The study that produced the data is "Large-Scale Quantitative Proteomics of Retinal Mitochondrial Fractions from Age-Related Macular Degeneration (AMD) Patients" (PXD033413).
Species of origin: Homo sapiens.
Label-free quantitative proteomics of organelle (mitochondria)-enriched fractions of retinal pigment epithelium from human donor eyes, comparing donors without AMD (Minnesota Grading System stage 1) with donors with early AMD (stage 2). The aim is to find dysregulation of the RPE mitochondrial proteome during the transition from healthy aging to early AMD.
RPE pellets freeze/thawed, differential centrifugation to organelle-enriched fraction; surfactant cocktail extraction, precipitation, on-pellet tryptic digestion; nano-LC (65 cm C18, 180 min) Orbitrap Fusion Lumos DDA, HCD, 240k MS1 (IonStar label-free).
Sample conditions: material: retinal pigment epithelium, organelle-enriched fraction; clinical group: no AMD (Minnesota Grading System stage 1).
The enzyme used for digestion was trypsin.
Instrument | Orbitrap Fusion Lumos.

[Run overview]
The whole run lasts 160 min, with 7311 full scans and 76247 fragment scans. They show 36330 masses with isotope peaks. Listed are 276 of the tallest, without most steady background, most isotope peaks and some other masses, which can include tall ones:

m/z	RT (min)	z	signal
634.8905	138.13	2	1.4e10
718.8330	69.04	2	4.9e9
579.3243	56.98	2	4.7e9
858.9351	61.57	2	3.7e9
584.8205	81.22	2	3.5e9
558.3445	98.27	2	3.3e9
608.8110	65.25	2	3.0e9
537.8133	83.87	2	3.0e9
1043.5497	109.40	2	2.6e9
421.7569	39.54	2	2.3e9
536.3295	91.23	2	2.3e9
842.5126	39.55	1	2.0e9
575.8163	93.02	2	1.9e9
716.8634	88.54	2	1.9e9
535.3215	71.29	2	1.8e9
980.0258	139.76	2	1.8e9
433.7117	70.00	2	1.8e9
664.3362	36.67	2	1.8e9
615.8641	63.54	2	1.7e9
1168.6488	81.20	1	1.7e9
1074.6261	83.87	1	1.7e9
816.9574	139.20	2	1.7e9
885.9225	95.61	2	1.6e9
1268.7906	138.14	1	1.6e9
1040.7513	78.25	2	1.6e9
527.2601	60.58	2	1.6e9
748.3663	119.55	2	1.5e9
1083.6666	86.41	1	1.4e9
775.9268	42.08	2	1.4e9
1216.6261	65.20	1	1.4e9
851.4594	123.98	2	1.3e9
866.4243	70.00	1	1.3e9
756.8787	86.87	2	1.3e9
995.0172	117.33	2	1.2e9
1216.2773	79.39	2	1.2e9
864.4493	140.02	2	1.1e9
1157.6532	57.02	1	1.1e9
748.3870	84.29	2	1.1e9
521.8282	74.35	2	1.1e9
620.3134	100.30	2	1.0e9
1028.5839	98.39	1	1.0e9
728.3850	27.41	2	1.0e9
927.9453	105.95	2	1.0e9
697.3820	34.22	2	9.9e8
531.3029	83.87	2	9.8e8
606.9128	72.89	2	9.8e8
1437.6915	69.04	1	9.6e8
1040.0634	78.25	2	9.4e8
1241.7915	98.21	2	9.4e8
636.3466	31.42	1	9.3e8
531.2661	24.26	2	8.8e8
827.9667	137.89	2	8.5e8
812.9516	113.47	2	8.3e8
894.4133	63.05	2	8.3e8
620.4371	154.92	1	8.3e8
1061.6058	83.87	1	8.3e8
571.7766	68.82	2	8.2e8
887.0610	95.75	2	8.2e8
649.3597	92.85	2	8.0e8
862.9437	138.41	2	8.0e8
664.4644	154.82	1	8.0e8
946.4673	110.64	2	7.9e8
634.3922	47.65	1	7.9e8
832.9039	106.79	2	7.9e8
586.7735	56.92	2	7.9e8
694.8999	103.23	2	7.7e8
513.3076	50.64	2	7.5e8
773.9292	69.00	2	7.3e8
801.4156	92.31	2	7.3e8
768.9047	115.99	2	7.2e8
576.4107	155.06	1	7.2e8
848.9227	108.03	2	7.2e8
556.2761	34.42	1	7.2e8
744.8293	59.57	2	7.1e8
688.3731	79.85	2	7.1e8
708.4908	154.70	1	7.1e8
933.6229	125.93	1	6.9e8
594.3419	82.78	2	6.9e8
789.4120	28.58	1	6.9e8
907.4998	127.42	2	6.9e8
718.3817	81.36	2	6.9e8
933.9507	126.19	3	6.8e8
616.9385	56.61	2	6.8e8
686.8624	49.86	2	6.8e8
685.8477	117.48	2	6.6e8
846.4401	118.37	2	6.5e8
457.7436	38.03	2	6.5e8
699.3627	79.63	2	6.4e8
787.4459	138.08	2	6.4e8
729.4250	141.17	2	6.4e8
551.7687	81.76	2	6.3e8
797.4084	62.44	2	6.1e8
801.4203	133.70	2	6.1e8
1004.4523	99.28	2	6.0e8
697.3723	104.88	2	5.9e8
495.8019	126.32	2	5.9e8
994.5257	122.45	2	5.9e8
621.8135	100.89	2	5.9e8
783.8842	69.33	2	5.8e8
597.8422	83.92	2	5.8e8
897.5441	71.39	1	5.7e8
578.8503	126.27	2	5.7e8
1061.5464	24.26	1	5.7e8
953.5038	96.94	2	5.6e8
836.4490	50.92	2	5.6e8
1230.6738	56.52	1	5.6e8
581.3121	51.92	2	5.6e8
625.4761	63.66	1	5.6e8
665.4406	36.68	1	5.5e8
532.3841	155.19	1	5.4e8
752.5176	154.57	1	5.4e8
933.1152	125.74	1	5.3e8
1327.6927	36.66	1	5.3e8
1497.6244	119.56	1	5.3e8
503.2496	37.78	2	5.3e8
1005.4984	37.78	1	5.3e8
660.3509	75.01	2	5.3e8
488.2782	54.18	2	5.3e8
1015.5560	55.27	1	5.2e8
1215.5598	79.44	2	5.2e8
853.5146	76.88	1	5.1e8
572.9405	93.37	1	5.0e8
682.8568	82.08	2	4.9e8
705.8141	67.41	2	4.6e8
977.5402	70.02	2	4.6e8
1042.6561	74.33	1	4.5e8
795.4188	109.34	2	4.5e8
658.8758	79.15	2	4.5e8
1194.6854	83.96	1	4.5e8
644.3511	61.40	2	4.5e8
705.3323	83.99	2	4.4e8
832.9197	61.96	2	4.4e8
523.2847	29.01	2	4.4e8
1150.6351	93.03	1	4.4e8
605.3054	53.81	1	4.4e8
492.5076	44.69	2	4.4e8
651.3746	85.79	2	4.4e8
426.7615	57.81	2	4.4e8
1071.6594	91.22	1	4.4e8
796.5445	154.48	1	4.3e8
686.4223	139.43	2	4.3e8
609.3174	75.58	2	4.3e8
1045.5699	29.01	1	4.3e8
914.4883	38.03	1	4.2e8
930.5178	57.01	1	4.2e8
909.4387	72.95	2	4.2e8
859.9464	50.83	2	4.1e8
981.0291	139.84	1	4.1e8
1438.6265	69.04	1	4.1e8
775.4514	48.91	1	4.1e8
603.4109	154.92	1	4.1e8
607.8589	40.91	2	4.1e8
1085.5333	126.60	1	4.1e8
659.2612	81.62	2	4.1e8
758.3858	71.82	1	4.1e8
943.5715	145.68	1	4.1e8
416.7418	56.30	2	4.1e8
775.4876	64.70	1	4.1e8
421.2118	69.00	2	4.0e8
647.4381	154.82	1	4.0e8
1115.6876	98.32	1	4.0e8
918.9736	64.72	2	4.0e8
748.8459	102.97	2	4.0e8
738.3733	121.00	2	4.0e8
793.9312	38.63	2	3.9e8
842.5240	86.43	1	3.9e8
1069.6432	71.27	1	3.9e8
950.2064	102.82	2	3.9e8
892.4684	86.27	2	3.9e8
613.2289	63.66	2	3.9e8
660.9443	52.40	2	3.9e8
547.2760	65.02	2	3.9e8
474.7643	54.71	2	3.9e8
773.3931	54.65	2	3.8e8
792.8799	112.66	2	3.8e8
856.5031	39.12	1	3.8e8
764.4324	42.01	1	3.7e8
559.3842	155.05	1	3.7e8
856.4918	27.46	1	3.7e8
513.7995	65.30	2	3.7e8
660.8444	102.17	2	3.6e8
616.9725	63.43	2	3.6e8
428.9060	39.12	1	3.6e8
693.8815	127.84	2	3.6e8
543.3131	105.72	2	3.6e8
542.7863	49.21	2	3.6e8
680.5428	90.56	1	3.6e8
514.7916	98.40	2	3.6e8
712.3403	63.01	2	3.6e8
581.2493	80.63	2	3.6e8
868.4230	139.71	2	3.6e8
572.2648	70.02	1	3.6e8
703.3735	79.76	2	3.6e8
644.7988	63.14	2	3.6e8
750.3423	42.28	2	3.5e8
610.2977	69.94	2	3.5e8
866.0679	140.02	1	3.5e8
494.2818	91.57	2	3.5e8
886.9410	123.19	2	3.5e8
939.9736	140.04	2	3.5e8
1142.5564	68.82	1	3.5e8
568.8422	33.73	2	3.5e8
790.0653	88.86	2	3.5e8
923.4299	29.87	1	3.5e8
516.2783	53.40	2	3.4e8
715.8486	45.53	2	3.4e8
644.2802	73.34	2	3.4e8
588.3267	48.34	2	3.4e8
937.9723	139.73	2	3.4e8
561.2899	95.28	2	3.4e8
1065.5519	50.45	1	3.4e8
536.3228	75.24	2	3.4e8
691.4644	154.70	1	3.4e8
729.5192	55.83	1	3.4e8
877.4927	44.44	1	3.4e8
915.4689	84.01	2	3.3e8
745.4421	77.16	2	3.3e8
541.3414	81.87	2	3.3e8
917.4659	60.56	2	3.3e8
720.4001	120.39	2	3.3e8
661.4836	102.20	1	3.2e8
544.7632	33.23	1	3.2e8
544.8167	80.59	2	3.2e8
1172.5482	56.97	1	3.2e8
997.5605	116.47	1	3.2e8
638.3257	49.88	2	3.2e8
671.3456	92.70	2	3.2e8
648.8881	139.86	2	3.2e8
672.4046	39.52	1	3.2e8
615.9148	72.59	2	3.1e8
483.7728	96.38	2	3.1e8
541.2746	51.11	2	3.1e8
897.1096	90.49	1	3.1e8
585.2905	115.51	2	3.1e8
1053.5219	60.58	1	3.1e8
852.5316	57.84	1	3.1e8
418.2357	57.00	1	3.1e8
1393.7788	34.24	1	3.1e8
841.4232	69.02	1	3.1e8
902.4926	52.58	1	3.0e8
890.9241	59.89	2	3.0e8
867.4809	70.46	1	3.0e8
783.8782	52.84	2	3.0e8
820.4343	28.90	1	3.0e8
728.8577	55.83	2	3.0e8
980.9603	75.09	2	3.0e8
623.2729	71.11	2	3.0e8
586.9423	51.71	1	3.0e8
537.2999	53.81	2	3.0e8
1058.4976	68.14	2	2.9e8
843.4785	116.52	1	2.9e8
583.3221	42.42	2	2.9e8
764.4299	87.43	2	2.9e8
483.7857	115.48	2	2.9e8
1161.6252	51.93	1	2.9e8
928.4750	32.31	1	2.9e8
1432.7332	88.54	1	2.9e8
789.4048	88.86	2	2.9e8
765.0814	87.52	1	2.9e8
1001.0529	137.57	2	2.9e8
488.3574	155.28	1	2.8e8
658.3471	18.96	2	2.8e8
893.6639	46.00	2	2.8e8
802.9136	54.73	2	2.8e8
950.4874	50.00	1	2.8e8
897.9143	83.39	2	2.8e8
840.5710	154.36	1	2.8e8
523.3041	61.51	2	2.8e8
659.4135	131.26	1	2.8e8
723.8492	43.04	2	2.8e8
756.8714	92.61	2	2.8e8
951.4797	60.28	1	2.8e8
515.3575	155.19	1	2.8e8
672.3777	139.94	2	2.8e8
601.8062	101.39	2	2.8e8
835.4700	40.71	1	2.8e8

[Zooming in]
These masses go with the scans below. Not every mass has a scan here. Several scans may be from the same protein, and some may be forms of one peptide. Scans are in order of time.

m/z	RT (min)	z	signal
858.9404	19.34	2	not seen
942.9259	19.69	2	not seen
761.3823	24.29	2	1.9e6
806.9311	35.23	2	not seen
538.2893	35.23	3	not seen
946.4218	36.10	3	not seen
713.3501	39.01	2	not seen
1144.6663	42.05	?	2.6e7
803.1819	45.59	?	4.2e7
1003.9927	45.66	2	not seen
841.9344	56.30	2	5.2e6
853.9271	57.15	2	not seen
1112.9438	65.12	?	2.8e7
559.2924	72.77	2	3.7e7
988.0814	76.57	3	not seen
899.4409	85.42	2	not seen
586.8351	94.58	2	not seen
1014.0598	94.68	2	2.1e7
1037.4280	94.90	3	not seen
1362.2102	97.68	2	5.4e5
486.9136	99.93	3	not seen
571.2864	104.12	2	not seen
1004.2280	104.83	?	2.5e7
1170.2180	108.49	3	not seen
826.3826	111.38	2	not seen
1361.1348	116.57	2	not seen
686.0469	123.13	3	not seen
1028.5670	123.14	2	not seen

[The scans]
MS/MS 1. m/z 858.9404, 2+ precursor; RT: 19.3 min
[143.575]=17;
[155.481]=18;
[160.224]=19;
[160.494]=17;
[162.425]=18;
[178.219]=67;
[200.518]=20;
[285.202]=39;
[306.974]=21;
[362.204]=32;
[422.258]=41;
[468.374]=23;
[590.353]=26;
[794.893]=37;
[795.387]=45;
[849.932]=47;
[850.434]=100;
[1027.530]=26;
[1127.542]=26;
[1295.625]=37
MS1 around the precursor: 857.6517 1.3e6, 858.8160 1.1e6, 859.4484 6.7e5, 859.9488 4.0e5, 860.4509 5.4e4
Interpreted peaks: 362.204 y4, 1127.542 y12, 1295.625 y14, 794.893 y16++, 285.202 b2, 422.258 b3, 590.353 b5, 1027.530 b10, 849.932 precursor-H2O++, 850.434 precursor-NH3++
Putative peptide: KRHPAGPPGEAQEGSAK
Estimated probability: 0.90

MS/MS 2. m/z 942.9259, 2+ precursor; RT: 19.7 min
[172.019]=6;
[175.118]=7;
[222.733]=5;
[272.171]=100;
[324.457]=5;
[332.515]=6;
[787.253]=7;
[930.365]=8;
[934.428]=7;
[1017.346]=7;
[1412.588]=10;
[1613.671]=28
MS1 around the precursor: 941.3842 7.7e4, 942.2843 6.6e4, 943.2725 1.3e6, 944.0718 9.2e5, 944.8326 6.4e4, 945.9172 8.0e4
Interpreted peaks: 175.118 y1, 272.171 y2, 1412.588 y13, 1613.671 b15, 934.428 precursor-NH3++
Putative peptide: KALC(cam)PDHDSDSSGKDPR
Estimated probability: 0.60

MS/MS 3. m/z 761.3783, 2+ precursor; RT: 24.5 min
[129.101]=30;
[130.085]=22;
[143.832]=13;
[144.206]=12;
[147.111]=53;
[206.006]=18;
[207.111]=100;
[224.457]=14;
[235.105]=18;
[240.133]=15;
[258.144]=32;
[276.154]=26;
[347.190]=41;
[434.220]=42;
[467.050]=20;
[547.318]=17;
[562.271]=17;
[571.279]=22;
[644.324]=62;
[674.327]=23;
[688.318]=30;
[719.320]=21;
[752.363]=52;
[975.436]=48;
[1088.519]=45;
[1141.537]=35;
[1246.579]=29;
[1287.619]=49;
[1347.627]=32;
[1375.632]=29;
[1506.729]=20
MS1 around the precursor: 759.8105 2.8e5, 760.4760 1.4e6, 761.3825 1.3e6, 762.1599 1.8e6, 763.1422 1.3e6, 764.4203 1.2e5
Interpreted peaks: 147.111 y1, 276.154 y2, 347.190 y3, 434.220 y4, 1287.619 y11, 644.324 y11++, 235.105 b2, 975.436 b8, 1088.519 b9, 1246.579 b11, 1375.632 b12, 688.318 b12++, 129.101 y1-H2O, 130.085 y1-NH3, 258.144 y2-H2O, 207.111 a2, 752.363 precursor-H2O++
Putative peptide: SFPDRKDEISAEK
Estimated probability: 0.99

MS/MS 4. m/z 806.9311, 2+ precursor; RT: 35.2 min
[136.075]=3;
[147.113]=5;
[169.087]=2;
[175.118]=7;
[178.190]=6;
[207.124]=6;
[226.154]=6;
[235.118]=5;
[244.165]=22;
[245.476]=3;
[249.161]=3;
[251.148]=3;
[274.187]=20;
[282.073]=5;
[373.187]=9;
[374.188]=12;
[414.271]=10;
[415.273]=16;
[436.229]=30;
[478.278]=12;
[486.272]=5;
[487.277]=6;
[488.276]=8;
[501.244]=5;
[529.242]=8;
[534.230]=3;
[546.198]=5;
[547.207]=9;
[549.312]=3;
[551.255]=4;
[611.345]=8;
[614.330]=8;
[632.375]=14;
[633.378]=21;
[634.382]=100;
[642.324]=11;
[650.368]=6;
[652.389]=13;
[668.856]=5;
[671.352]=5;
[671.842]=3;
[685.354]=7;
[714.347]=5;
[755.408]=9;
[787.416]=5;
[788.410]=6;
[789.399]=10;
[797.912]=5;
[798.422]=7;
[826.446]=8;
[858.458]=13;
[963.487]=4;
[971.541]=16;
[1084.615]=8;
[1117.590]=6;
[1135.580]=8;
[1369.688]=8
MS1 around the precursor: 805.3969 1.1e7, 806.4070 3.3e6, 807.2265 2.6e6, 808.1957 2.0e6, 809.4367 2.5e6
Interpreted peaks: 147.113 y1, 244.165 y2, 478.278 y4, 549.312 y5, 650.368 y6, 787.416 y7, 858.458 y8, 971.541 y9, 486.272 y9++, 1084.615 y10, 611.345 y11++, 668.856 y12++, 529.242 b4, 642.324 b5, 755.408 b6, 826.446 b7, 963.487 b8, 1135.580 b10, 1369.688 b12, 685.354 b12++, 226.154 y2-H2O, 1117.590 b10-H2O, 249.161 a2, 501.244 a4, 614.330 a5, 798.422 precursor-NH3++, 136.075 imm Y
Putative peptide: YLDHLLAHTAPHPK
Estimated probability: 0.99

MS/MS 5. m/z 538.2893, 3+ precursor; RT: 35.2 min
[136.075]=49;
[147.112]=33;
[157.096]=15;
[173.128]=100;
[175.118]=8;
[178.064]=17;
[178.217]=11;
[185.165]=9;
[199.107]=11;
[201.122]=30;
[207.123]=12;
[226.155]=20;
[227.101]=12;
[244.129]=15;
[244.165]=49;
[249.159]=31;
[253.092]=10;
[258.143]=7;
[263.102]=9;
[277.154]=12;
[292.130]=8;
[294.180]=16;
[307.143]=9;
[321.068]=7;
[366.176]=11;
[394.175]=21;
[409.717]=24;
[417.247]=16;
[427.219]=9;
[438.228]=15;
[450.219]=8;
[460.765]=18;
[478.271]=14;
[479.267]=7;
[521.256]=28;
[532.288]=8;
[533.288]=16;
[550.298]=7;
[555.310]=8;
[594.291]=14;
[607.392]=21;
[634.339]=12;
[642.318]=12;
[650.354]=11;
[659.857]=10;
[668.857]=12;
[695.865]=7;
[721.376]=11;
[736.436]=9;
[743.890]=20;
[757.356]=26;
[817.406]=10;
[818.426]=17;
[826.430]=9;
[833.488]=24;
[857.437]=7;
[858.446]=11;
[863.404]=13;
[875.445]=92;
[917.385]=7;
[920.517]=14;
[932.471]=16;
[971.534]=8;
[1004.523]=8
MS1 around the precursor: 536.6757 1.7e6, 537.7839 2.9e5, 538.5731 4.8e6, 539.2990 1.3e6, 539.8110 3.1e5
The same neutral mass as scan 4, at another charge and at about the same time. The peaks in common include scan 4's b7, y1, y2, y4, y6, y8, y9 and y12++.
Interpreted peaks: 147.112 y1, 244.165 y2, 478.271 y4, 650.354 y6, 858.446 y8, 971.534 y9, 668.857 y12++, 277.154 b2, 642.318 b5, 826.430 b7, 226.155 y2-H2O, 659.857 y12-H2O++, 249.159 a2, 532.288 precursor-H2O+++, 366.176 internal LDH, 136.075 imm Y
Putative peptide: YLDHLLAHTAPHPK
Estimated probability: 0.99

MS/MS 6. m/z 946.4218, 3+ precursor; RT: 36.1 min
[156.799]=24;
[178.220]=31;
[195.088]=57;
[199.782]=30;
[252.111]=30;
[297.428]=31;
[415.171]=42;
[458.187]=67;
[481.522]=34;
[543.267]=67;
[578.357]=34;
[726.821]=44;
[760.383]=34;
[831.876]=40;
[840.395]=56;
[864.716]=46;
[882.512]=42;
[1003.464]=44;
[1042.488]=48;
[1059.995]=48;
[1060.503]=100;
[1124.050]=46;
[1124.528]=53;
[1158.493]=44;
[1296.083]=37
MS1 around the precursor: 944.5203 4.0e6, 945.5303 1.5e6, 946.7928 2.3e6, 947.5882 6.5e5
Interpreted peaks: 1158.493 y11, 195.088 b2, 252.111 b3, 415.171 b4, 543.267 b5, 726.821 b13++, 840.395 b15++, 1003.464 b18++, 1059.995 b19++, 1296.083 b24++, 831.876 b15-NH3++, 1060.503 b19++ M+1
Putative peptide: HGGYKPSDEHKTDLNPDNLQGGDDLD
Estimated probability: 0.90

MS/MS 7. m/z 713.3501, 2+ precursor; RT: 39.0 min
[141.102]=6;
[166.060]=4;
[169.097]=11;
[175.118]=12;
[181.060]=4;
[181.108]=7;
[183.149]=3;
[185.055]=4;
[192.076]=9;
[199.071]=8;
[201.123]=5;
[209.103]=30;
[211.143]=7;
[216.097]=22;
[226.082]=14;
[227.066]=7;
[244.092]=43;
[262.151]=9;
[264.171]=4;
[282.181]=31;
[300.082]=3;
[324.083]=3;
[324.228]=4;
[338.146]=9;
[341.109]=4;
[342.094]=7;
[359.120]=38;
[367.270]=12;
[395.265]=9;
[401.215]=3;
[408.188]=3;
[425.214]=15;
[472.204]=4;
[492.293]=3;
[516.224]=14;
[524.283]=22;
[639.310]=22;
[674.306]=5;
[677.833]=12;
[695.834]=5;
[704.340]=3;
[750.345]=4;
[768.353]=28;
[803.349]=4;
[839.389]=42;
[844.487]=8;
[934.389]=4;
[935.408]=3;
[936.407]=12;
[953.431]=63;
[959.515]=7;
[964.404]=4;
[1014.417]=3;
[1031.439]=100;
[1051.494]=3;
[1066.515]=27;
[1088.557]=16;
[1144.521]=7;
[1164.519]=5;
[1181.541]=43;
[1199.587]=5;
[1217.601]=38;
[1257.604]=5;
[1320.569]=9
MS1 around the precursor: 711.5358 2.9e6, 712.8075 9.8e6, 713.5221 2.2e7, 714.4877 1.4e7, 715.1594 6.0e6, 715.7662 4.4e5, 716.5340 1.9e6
Interpreted peaks: 175.118 y1, 844.487 y7, 959.515 y8, 1088.557 y9, 1217.601 y10, 677.833 y11++, 209.103 b2, 338.146 b3, 1199.587 y10-H2O, 181.108 a2, 704.340 precursor-H2O++
Putative peptide: AHEEDNTVELLR
Estimated probability: 0.95
Probably co-isolated: NEDLNAEDVYSR (2+), giving 244.092 b2, 262.151 y2, 359.120 b3, 425.214 y3, 472.204 b4, 524.283 y4, 639.310 y5, 768.353 y6, 839.389 y7, 953.431 y8, 1066.515 y9, 1181.541 y10

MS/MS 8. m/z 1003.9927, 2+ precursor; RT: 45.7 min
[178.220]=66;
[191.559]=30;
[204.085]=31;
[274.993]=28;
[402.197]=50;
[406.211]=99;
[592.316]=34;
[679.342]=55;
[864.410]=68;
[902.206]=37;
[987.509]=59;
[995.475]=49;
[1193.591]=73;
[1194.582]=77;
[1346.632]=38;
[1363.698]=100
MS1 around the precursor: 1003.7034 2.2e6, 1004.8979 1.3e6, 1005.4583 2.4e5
Interpreted peaks: 406.211 y4, 592.316 y6, 679.342 y7, 864.410 y9, 1193.591 y12, 1363.698 y14, 402.197 b4, 995.475 precursor-NH3++
Putative peptide: GDKTNQGISELNASSVGMAK
Estimated probability: 0.90

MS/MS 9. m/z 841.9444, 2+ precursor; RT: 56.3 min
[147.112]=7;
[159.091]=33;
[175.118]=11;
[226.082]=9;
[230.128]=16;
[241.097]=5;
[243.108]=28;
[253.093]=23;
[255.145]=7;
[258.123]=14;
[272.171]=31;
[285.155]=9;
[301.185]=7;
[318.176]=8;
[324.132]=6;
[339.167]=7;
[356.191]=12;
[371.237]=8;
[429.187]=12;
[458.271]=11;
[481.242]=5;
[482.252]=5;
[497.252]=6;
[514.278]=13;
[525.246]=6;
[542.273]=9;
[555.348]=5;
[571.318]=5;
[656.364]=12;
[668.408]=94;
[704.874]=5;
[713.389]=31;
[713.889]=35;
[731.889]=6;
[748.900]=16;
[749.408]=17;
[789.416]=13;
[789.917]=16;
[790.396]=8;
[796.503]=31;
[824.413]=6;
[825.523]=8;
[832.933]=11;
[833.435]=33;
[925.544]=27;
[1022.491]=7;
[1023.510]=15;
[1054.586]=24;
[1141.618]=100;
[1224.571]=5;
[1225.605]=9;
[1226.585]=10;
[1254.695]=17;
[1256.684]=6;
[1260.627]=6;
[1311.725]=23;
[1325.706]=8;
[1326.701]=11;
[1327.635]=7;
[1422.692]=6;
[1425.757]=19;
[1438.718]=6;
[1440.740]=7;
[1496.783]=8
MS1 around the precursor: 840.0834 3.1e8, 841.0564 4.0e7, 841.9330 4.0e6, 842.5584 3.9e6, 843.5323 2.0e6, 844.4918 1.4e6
Interpreted peaks: 175.118 y1, 272.171 y2, 371.237 y3, 458.271 y4, 668.408 y6, 796.503 y7, 925.544 y8, 1054.586 y9, 1141.618 y10, 571.318 y10++, 1254.695 y11, 1311.725 y12, 656.364 y12++, 1425.757 y13, 713.389 y13++, 748.900 y14++, 258.123 b2, 429.187 b4, 542.273 b5, 1225.605 b11, 255.145 y2-NH3, 704.874 y13-NH3++, 525.246 b5-NH3, 230.128 a2, 514.278 a5, 832.933 precursor-H2O++, 833.435 precursor-NH3++, 243.108 internal ANG, 285.155 internal NGL, 356.191 internal ANGL, 159.091 imm W, 713.889 y13++ M+1, 749.408 y14++ M+1
Putative peptide: WANGLSEEKPLSVPR
Estimated probability: 0.99

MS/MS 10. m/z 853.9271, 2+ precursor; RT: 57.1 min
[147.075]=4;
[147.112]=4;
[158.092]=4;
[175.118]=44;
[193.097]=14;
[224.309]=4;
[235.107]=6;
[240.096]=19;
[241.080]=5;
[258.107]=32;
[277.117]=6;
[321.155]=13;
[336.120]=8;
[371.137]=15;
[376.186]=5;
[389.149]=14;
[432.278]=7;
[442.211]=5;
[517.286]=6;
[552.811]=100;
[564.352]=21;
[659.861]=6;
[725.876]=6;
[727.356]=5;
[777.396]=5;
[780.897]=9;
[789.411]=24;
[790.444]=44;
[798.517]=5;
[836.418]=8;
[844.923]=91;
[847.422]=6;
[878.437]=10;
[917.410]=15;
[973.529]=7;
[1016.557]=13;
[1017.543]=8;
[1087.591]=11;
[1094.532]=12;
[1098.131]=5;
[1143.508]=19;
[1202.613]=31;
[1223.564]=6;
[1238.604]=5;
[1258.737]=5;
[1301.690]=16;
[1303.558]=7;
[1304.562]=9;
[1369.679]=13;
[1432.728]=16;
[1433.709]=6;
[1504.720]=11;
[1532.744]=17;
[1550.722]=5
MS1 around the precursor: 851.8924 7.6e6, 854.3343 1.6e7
Interpreted peaks: 175.118 y1, 564.352 y4, 790.444 y6, 517.286 y8++, 552.811 y9++, 659.861 y11++, 789.411 y13++, 258.107 b2, 389.149 b3, 917.410 b8, 1143.508 b10, 1369.679 b12, 1532.744 b13, 158.092 y1-NH3, 321.155 y2-NH3, 1016.557 y8-NH3, 1087.591 y9-NH3, 1202.613 y10-NH3, 1301.690 y11-NH3, 1432.728 y12-NH3, 780.897 y13-NH3++, 240.096 b2-H2O, 241.080 b2-NH3, 371.137 b3-H2O, 1238.604 b11-H2O, 844.923 precursor-H2O++
Putative peptide: EQMVDASRPELLYR
Estimated probability: 0.99

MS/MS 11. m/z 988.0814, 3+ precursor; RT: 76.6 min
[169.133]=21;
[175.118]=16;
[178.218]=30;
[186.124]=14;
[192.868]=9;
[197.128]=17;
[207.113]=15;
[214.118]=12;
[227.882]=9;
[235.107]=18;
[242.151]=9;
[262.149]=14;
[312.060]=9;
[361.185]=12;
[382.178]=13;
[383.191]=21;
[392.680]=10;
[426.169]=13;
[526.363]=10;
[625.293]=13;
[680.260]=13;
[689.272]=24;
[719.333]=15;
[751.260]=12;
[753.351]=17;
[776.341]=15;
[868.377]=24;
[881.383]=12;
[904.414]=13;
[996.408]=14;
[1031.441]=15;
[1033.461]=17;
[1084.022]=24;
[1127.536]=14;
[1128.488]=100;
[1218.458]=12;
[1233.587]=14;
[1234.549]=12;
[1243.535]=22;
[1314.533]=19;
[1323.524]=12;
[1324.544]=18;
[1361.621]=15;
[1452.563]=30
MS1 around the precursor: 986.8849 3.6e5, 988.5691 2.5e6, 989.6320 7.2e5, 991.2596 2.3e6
Interpreted peaks: 175.118 y1, 262.149 y2, 625.293 y5, 753.351 y6, 868.377 y7, 1031.441 y8, 1128.488 y9, 235.107 b2, 382.178 b3, 881.383 b7, 996.408 b8, 1323.524 b11, 1452.563 b12, 207.113 a2, 169.133 internal PV-CO, 197.128 internal PV, 383.191 internal PVAD
Putative peptide: AYFAQYHDPDDEPVADPYDQSFESR
Estimated probability: 0.99

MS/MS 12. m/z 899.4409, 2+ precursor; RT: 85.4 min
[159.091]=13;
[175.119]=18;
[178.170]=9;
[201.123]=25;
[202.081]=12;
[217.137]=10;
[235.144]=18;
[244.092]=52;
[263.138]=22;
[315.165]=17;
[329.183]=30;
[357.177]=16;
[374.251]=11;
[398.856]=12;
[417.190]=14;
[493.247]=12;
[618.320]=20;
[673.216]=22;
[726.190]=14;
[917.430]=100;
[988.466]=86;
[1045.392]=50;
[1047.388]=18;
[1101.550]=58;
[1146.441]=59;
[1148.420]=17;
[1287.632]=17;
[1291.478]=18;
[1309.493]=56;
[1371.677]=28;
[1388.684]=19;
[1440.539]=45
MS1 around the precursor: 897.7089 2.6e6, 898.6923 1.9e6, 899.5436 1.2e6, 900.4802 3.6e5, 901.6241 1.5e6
Interpreted peaks: 175.119 y1, 374.251 y3, 618.320 y5, 917.430 y8, 988.466 y9, 1101.550 y10, 1287.632 y11, 1388.684 y12, 263.138 b2, 493.247 b4-H2O, 235.144 a2, 315.165 internal DKA, 159.091 imm W
Putative peptide: VYFTWLAPSDEDKAR
Estimated probability: 0.99

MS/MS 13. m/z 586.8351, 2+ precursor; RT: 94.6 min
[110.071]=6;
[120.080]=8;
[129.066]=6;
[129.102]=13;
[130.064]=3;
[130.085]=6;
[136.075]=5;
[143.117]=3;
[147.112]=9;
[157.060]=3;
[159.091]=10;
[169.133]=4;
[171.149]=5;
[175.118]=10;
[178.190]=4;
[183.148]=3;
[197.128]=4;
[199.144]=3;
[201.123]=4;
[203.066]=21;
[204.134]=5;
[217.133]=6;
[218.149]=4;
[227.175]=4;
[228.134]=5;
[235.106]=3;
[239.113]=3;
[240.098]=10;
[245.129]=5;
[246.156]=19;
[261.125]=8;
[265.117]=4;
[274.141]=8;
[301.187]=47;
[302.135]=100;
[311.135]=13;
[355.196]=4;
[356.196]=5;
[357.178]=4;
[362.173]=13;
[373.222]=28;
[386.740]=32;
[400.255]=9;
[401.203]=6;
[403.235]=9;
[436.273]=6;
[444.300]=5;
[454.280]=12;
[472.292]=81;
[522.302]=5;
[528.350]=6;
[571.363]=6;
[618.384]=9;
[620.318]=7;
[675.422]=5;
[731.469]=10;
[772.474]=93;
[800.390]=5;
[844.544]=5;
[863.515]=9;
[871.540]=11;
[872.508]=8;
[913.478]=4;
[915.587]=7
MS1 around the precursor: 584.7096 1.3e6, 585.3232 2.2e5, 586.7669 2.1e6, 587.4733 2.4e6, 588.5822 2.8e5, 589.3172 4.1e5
Interpreted peaks: 147.112 y1, 204.134 y2, 301.187 y3, 400.255 y4, 528.350 y5, 675.422 y6, 772.474 y7, 386.740 y7++, 871.540 y8, 436.273 y8++, 203.066 b2, 302.135 b3, 401.203 b4, 129.102 y1-H2O, 130.085 y1-NH3, 274.141 a3, 169.133 internal VP-CO, 171.149 internal VV-CO, 197.128 internal VP, 199.144 internal VV, 217.133 internal PF-CO, 245.129 internal PF, 373.222 internal PFK, 472.292 internal VPFK, 120.080 imm F
Putative peptide: SDVVPFKVPGK
Estimated probability: 0.99

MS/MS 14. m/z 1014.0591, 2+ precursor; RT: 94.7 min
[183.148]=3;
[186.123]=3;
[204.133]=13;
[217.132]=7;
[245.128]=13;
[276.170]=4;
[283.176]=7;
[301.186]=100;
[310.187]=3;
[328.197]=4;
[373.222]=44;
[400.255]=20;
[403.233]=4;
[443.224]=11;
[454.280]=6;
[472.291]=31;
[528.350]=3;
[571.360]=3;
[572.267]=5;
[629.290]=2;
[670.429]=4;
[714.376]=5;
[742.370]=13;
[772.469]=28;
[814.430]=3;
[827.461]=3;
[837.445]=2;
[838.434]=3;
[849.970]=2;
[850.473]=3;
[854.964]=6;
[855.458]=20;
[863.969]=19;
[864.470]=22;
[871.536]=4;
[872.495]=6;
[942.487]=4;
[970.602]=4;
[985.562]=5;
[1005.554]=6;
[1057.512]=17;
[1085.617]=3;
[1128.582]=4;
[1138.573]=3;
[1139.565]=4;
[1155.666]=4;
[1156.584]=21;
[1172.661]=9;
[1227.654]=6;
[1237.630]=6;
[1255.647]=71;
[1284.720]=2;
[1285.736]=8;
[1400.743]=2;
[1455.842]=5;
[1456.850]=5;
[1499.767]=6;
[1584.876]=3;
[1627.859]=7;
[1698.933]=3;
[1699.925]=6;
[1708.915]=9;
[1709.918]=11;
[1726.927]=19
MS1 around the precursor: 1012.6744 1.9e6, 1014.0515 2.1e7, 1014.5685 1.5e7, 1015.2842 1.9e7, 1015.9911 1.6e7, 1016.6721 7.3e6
Against scan 13, this peptide measures about 854.45 Da heavier. Shared peaks include that scan's y2, y3, y4, y5, y7 and y8. Shifted by that mass: scan 13's b2 to 1057.512 (b10 here), b3 to 1156.584 (b11 here), b4 to 1255.647 (b12 here).
Interpreted peaks: 204.133 y2, 301.186 y3, 400.255 y4, 528.350 y5, 772.469 y7, 871.536 y8, 970.602 y9, 1085.617 y10, 1172.661 y11, 1285.736 y12, 1455.842 y14, 1584.876 y15, 1699.925 y16, 850.473 y16++, 328.197 b3, 443.224 b4, 572.267 b5, 629.290 b6, 742.370 b7, 855.458 b8, 942.487 b9, 1057.512 b10, 1156.584 b11, 1255.647 b12, 1499.767 b14, 1627.859 b15, 814.430 b15++, 1726.927 b16, 863.969 b16++, 186.123 y2-H2O, 283.176 y3-H2O, 310.187 b3-H2O, 837.445 b8-H2O, 838.434 b8-NH3, 1138.573 b11-H2O, 1139.565 b11-NH3, 1237.630 b12-H2O, 1708.915 b16-H2O, 1709.918 b16-NH3, 854.964 b16-H2O++, 714.376 a7, 827.461 a8, 1128.582 a11, 1227.654 a12, 1698.933 a16, 1005.554 precursor-NH3++, 217.132 internal PF-CO, 245.128 internal PF, 276.170 internal FK, 373.222 internal PFK, 472.291 internal VPFK, 864.470 b16++ M+1, 1456.850 y14 M+1
Putative peptide: KAQDEGLLSDVVPFKVPGK
Estimated probability: 0.99

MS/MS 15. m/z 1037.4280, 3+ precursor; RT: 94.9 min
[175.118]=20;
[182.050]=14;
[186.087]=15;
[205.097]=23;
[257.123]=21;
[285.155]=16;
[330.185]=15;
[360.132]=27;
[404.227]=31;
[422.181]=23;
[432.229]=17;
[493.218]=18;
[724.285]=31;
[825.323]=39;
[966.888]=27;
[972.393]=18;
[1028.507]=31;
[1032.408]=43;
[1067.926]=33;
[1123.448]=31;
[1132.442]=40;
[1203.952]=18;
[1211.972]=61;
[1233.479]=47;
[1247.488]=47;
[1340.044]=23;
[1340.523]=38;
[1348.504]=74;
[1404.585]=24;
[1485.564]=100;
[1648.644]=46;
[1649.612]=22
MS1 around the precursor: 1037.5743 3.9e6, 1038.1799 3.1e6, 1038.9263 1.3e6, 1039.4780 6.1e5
Interpreted peaks: 175.118 y1, 422.181 y3, 493.218 y4, 724.285 y6, 825.323 y7, 972.393 y8, 1132.442 y9, 1233.479 y10, 1348.504 y11, 1485.564 y12, 1648.644 y13, 966.888 y16++, 1032.408 y17++, 1067.926 y18++, 1211.972 y20++, 1247.488 y21++, 1340.044 y23++, 432.229 b5, 1123.448 y19-NH3++, 404.227 a5, 186.087 internal GQ, 205.097 internal FG, 257.123 internal AGQ, 285.155 internal GNL, 360.132 internal QAC(cam)
Putative peptide: GVFGAGQAC(cam)QAMGNLYHDTC(cam)FTC(cam)AAC(cam)SR
Estimated probability: 0.99

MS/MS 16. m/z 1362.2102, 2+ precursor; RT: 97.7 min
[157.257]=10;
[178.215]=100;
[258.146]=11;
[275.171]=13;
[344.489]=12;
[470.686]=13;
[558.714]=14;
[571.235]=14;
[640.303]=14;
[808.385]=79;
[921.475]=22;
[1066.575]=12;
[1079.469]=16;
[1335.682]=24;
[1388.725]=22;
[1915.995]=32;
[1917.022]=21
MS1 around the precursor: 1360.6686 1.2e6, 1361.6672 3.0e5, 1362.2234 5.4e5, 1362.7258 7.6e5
Interpreted peaks: 275.171 y2, 640.303 y5, 808.385 y7, 921.475 y8, 1388.725 y13, 1335.682 b11, 258.146 y2-NH3
Putative peptide: LVQQTILC(cam)HQNPVTGLLPASYDQK
Estimated probability: 0.60

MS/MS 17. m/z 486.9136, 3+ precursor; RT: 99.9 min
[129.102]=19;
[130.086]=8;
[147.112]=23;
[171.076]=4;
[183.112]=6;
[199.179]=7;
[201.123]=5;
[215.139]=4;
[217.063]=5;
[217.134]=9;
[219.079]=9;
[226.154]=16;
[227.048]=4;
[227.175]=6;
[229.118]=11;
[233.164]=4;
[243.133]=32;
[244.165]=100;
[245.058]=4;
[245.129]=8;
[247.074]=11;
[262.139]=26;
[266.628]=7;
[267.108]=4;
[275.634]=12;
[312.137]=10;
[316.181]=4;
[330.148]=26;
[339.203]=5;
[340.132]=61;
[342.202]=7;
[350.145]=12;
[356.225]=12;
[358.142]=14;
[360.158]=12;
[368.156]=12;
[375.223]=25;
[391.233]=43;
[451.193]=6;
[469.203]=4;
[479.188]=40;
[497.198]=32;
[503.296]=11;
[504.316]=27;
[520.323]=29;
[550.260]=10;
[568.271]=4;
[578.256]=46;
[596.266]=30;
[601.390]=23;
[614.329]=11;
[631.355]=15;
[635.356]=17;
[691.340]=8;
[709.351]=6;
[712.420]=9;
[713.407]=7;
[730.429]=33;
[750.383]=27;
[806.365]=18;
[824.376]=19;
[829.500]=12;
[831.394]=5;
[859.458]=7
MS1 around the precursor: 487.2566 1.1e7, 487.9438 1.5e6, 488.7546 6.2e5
Interpreted peaks: 147.112 y1, 244.165 y2, 391.233 y3, 504.316 y4, 635.356 y5, 750.383 y6, 368.156 b3, 497.198 b4, 596.266 b5, 709.351 b6, 824.376 b7, 129.102 y1-H2O, 130.086 y1-NH3, 226.154 y2-H2O, 350.145 b3-H2O, 479.188 b4-H2O, 578.256 b5-H2O, 691.340 b6-H2O, 806.365 b7-H2O, 469.203 b8-H2O++, 568.271 a5, 201.123 internal EV-CO, 217.134 internal ML-CO, 219.079 internal DM-CO, 229.118 internal EV, 245.129 internal ML, 247.074 internal DM, 267.108 internal HE, 342.202 internal EVL, 360.158 internal LDM
Putative peptide: ETHEVLDMLFPK
Estimated probability: 0.99

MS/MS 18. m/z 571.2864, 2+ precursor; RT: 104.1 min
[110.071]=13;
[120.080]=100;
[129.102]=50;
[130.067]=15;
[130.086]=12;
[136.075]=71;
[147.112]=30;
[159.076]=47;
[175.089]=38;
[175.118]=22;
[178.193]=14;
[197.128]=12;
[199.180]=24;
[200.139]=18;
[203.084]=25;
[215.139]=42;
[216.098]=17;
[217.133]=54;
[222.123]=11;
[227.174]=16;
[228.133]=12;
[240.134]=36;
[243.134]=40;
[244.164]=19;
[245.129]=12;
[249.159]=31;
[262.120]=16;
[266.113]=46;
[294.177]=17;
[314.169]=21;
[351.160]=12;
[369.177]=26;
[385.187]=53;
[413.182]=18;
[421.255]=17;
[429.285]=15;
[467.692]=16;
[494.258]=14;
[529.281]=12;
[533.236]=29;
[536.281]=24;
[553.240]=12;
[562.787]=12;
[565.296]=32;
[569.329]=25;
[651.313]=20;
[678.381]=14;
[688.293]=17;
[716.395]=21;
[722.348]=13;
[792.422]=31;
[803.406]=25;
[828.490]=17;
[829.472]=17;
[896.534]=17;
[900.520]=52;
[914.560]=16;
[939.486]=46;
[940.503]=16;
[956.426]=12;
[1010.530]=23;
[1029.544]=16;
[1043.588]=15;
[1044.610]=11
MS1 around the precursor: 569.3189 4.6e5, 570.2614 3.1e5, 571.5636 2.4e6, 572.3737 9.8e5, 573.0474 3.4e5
Interpreted peaks: 147.112 y1, 294.177 y2, 494.258 y4, 565.296 y5, 678.381 y6, 792.422 y7, 939.486 y8, 1010.530 y9, 203.084 b2, 129.102 y1-H2O, 130.086 y1-NH3, 175.089 a2, 314.169 internal IAE, 120.080 imm F
Putative peptide: MAFNIAEAFK
Estimated probability: 0.99

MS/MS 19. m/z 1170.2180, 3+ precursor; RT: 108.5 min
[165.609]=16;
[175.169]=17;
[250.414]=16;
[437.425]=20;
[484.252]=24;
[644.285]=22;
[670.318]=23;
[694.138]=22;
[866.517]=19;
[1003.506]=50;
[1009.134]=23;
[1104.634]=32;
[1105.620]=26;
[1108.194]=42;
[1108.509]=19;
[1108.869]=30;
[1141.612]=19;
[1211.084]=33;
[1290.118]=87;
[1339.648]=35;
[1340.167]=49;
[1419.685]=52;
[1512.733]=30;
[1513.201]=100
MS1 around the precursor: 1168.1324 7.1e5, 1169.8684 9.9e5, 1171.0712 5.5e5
Interpreted peaks: 1104.634 y9, 1003.506 y17++, 1211.084 y20++, 1290.118 y22++, 1339.648 y23++, 1419.685 y24++, 1512.733 y25++, 670.318 b6, 484.252 internal PSLW, 644.285 internal PSLWC(cam)
Putative peptide: ADPSLWC(cam)VSAWNDNGKEQMVDASRPELLYR as its M+1 isotope
Estimated probability: 0.60

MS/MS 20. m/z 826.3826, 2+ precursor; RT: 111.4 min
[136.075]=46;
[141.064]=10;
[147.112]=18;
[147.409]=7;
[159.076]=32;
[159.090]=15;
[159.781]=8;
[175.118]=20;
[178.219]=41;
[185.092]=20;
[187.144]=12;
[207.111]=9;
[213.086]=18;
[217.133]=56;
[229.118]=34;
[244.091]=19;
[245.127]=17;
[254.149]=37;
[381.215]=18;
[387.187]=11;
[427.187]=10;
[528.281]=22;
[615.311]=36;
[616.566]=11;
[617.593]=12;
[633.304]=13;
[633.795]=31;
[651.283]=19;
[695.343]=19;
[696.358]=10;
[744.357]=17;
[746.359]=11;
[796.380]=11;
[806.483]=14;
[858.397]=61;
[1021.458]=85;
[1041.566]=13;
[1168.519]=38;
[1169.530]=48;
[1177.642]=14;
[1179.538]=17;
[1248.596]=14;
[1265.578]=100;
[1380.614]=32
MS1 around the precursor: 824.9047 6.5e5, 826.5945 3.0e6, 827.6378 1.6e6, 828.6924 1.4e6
Interpreted peaks: 147.112 y1, 381.215 y3, 528.281 y4, 615.311 y5, 744.357 y6, 858.397 y7, 1021.458 y8, 1168.519 y9, 1265.578 y10, 633.304 y10++, 1380.614 y11, 159.076 b2, 387.187 b4, 141.064 b2-H2O, 254.149 b3-H2O, 185.092 internal DP-CO, 213.086 internal DP, 217.133 internal PF-CO, 229.118 internal ID, 244.091 internal NE, 245.127 internal PF, 136.075 imm Y, 1169.530 y9 M+1
Putative peptide: GTIDPFYNESFSFK
Estimated probability: 0.99

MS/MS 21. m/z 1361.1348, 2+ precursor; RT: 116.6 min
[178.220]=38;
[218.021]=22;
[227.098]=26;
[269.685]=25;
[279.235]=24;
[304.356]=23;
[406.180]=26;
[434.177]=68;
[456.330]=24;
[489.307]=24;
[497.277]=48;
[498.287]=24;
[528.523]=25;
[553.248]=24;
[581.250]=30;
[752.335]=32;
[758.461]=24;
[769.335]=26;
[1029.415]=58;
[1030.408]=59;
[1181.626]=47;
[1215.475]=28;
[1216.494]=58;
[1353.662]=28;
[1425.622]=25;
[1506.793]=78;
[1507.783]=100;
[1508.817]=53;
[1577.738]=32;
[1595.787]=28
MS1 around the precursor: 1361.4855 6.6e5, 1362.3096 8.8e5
Interpreted peaks: 497.277 y4, 1181.626 y12, 1506.793 y15, 434.177 b4, 581.250 b5, 769.335 b7, 1029.415 b9, 1215.475 b10, 1425.622 b12, 406.180 a4, 553.248 a5, 1507.783 y15 M+1
Putative peptide: (pyro)-QNAHFSTMEWPIDGGTSLTPAPPQR
Estimated probability: 0.90

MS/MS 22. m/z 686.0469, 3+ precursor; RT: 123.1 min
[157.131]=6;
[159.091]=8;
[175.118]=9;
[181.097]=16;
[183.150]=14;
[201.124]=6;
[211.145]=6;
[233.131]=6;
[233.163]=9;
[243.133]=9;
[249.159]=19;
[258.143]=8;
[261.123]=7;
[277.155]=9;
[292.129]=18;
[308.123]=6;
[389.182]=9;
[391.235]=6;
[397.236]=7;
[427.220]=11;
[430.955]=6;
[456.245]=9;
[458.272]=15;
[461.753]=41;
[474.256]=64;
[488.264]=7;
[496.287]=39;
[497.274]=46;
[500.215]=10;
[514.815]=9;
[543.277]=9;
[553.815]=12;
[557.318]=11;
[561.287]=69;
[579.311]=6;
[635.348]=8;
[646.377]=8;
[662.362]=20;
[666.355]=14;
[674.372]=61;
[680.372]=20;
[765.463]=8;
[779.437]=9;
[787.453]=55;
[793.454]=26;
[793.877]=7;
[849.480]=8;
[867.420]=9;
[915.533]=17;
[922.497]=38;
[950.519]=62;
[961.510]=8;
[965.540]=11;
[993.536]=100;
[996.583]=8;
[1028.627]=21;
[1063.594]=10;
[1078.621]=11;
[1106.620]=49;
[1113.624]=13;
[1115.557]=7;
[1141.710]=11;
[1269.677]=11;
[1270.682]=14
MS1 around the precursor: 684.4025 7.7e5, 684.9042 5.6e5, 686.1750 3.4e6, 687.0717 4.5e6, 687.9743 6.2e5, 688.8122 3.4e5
Interpreted peaks: 474.256 y4, 561.287 y5, 674.372 y6, 787.453 y7, 950.519 y8, 1063.594 y9, 496.287 b4, 680.372 b6, 793.454 b7, 397.236 b7++, 922.497 b8, 461.753 b8++, 993.536 b9, 497.274 b9++, 1106.620 b10, 553.815 b10++, 1269.677 b11, 635.348 b11++, 258.143 y2-H2O, 456.245 y4-H2O, 543.277 y5-H2O, 662.362 b6-H2O, 488.264 b9-H2O++, 765.463 a7, 965.540 a9, 1078.621 a10, 183.150 internal PI-CO, 201.124 internal SL, 211.145 internal PI, 243.133 internal LE, 249.159 internal IY-CO, 277.155 internal IY, 427.220 internal PSLE, 1270.682 b11 M+1
Putative peptide: REPIPSLEAIYLLSPTEK
Estimated probability: 0.99

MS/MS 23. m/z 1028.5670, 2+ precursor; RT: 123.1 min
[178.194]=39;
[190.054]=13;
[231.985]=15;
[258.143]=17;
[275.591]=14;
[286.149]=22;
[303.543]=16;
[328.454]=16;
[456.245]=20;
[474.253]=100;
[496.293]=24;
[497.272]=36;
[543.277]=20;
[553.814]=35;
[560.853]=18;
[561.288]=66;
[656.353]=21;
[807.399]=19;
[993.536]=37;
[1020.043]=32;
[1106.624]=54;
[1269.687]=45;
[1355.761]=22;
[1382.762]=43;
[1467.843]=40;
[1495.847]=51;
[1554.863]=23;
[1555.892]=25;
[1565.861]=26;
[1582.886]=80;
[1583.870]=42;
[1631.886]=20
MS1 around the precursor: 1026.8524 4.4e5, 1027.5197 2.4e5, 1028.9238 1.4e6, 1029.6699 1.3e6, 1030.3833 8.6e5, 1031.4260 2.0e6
The same neutral mass as scan 22, in a different charge state and at about the same time. Recurring here: scan 22's b4, b9, b9++, b10, b10++, b11, y4 and y5.
Interpreted peaks: 474.253 y4, 561.288 y5, 286.149 b2, 496.293 b4, 993.536 b9, 497.272 b9++, 1106.624 b10, 553.814 b10++, 1269.687 b11, 1382.762 b12, 1495.847 b13, 1582.886 b14, 258.143 y2-H2O, 456.245 y4-H2O, 543.277 y5-H2O, 656.353 y6-H2O, 1565.861 b14-NH3, 1020.043 precursor-NH3++
Putative peptide: REPIPSLEAIYLLSPTEK
Estimated probability: 0.90

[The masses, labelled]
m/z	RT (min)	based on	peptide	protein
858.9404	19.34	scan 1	KRHPAGPPGEAQEGSAK	LLGL2
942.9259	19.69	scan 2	KALC(cam)PDHDSDSSGKDPR (uncertain)	SLC39A6, if the peptide is right
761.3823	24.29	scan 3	SFPDRKDEISAEK	IMPG1
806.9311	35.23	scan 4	YLDHLLAHTAPHPK	PHKA1
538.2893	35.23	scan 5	YLDHLLAHTAPHPK	PHKA1
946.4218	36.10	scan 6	HGGYKPSDEHKTDLNPDNLQGGDDLD	CKB
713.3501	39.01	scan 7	AHEEDNTVELLR	NAT8L
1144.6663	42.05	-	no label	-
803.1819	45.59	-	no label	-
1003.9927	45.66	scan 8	GDKTNQGISELNASSVGMAK	PHKA1
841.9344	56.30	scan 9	WANGLSEEKPLSVPR	TMEM161A
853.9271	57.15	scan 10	EQMVDASRPELLYR	MGAT1
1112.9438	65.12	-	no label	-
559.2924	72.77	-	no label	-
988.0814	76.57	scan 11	AYFAQYHDPDDEPVADPYDQSFESR	MAPK14
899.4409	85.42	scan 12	VYFTWLAPSDEDKAR	B3GLCT
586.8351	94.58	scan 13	SDVVPFKVPGK	HADHB
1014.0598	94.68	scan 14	KAQDEGLLSDVVPFKVPGK	HADHB
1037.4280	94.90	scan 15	GVFGAGQAC(cam)QAMGNLYHDTC(cam)FTC(cam)AAC(cam)SR	LIMD1
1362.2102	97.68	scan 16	LVQQTILC(cam)HQNPVTGLLPASYDQK (uncertain)	PHKA1, if the peptide is right
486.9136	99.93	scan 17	ETHEVLDMLFPK	RUSF1
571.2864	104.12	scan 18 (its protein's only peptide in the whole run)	MAFNIAEAFK	TRIM13 (rests on one peptide)
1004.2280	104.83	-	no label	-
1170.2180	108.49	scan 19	ADPSLWC(cam)VSAWNDNGKEQMVDASRPELLYR as its M+1 isotope (uncertain)	MGAT1, if the peptide is right
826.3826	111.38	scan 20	GTIDPFYNESFSFK	SYT17
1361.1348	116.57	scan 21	(pyro)-QNAHFSTMEWPIDGGTSLTPAPPQR	LLGL2
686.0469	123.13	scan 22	REPIPSLEAIYLLSPTEK	STXBP2
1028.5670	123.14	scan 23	REPIPSLEAIYLLSPTEK	STXBP2

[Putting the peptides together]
- Scans 1 and 21: 2 peptides of LLGL scribble cell polarity complex component 2 (LLGL2, Q6P1M3). These scans cover residues 411-435 and 666-682 of its 1020 residues.
- Scans 4, 5 and 8: 2 peptides of Phosphorylase b kinase regulatory subunit alpha, skeletal muscle isoform (PHKA1, P46020). These scans cover residues 187-206 and 663-676 of its 1223 residues. Scan 16 may belong here too.
- Scans 13 and 14: 2 peptides of Trifunctional enzyme subunit beta, mitochondrial (HADHB, P55084). These scans cover residues 254-272 of its 474 residues.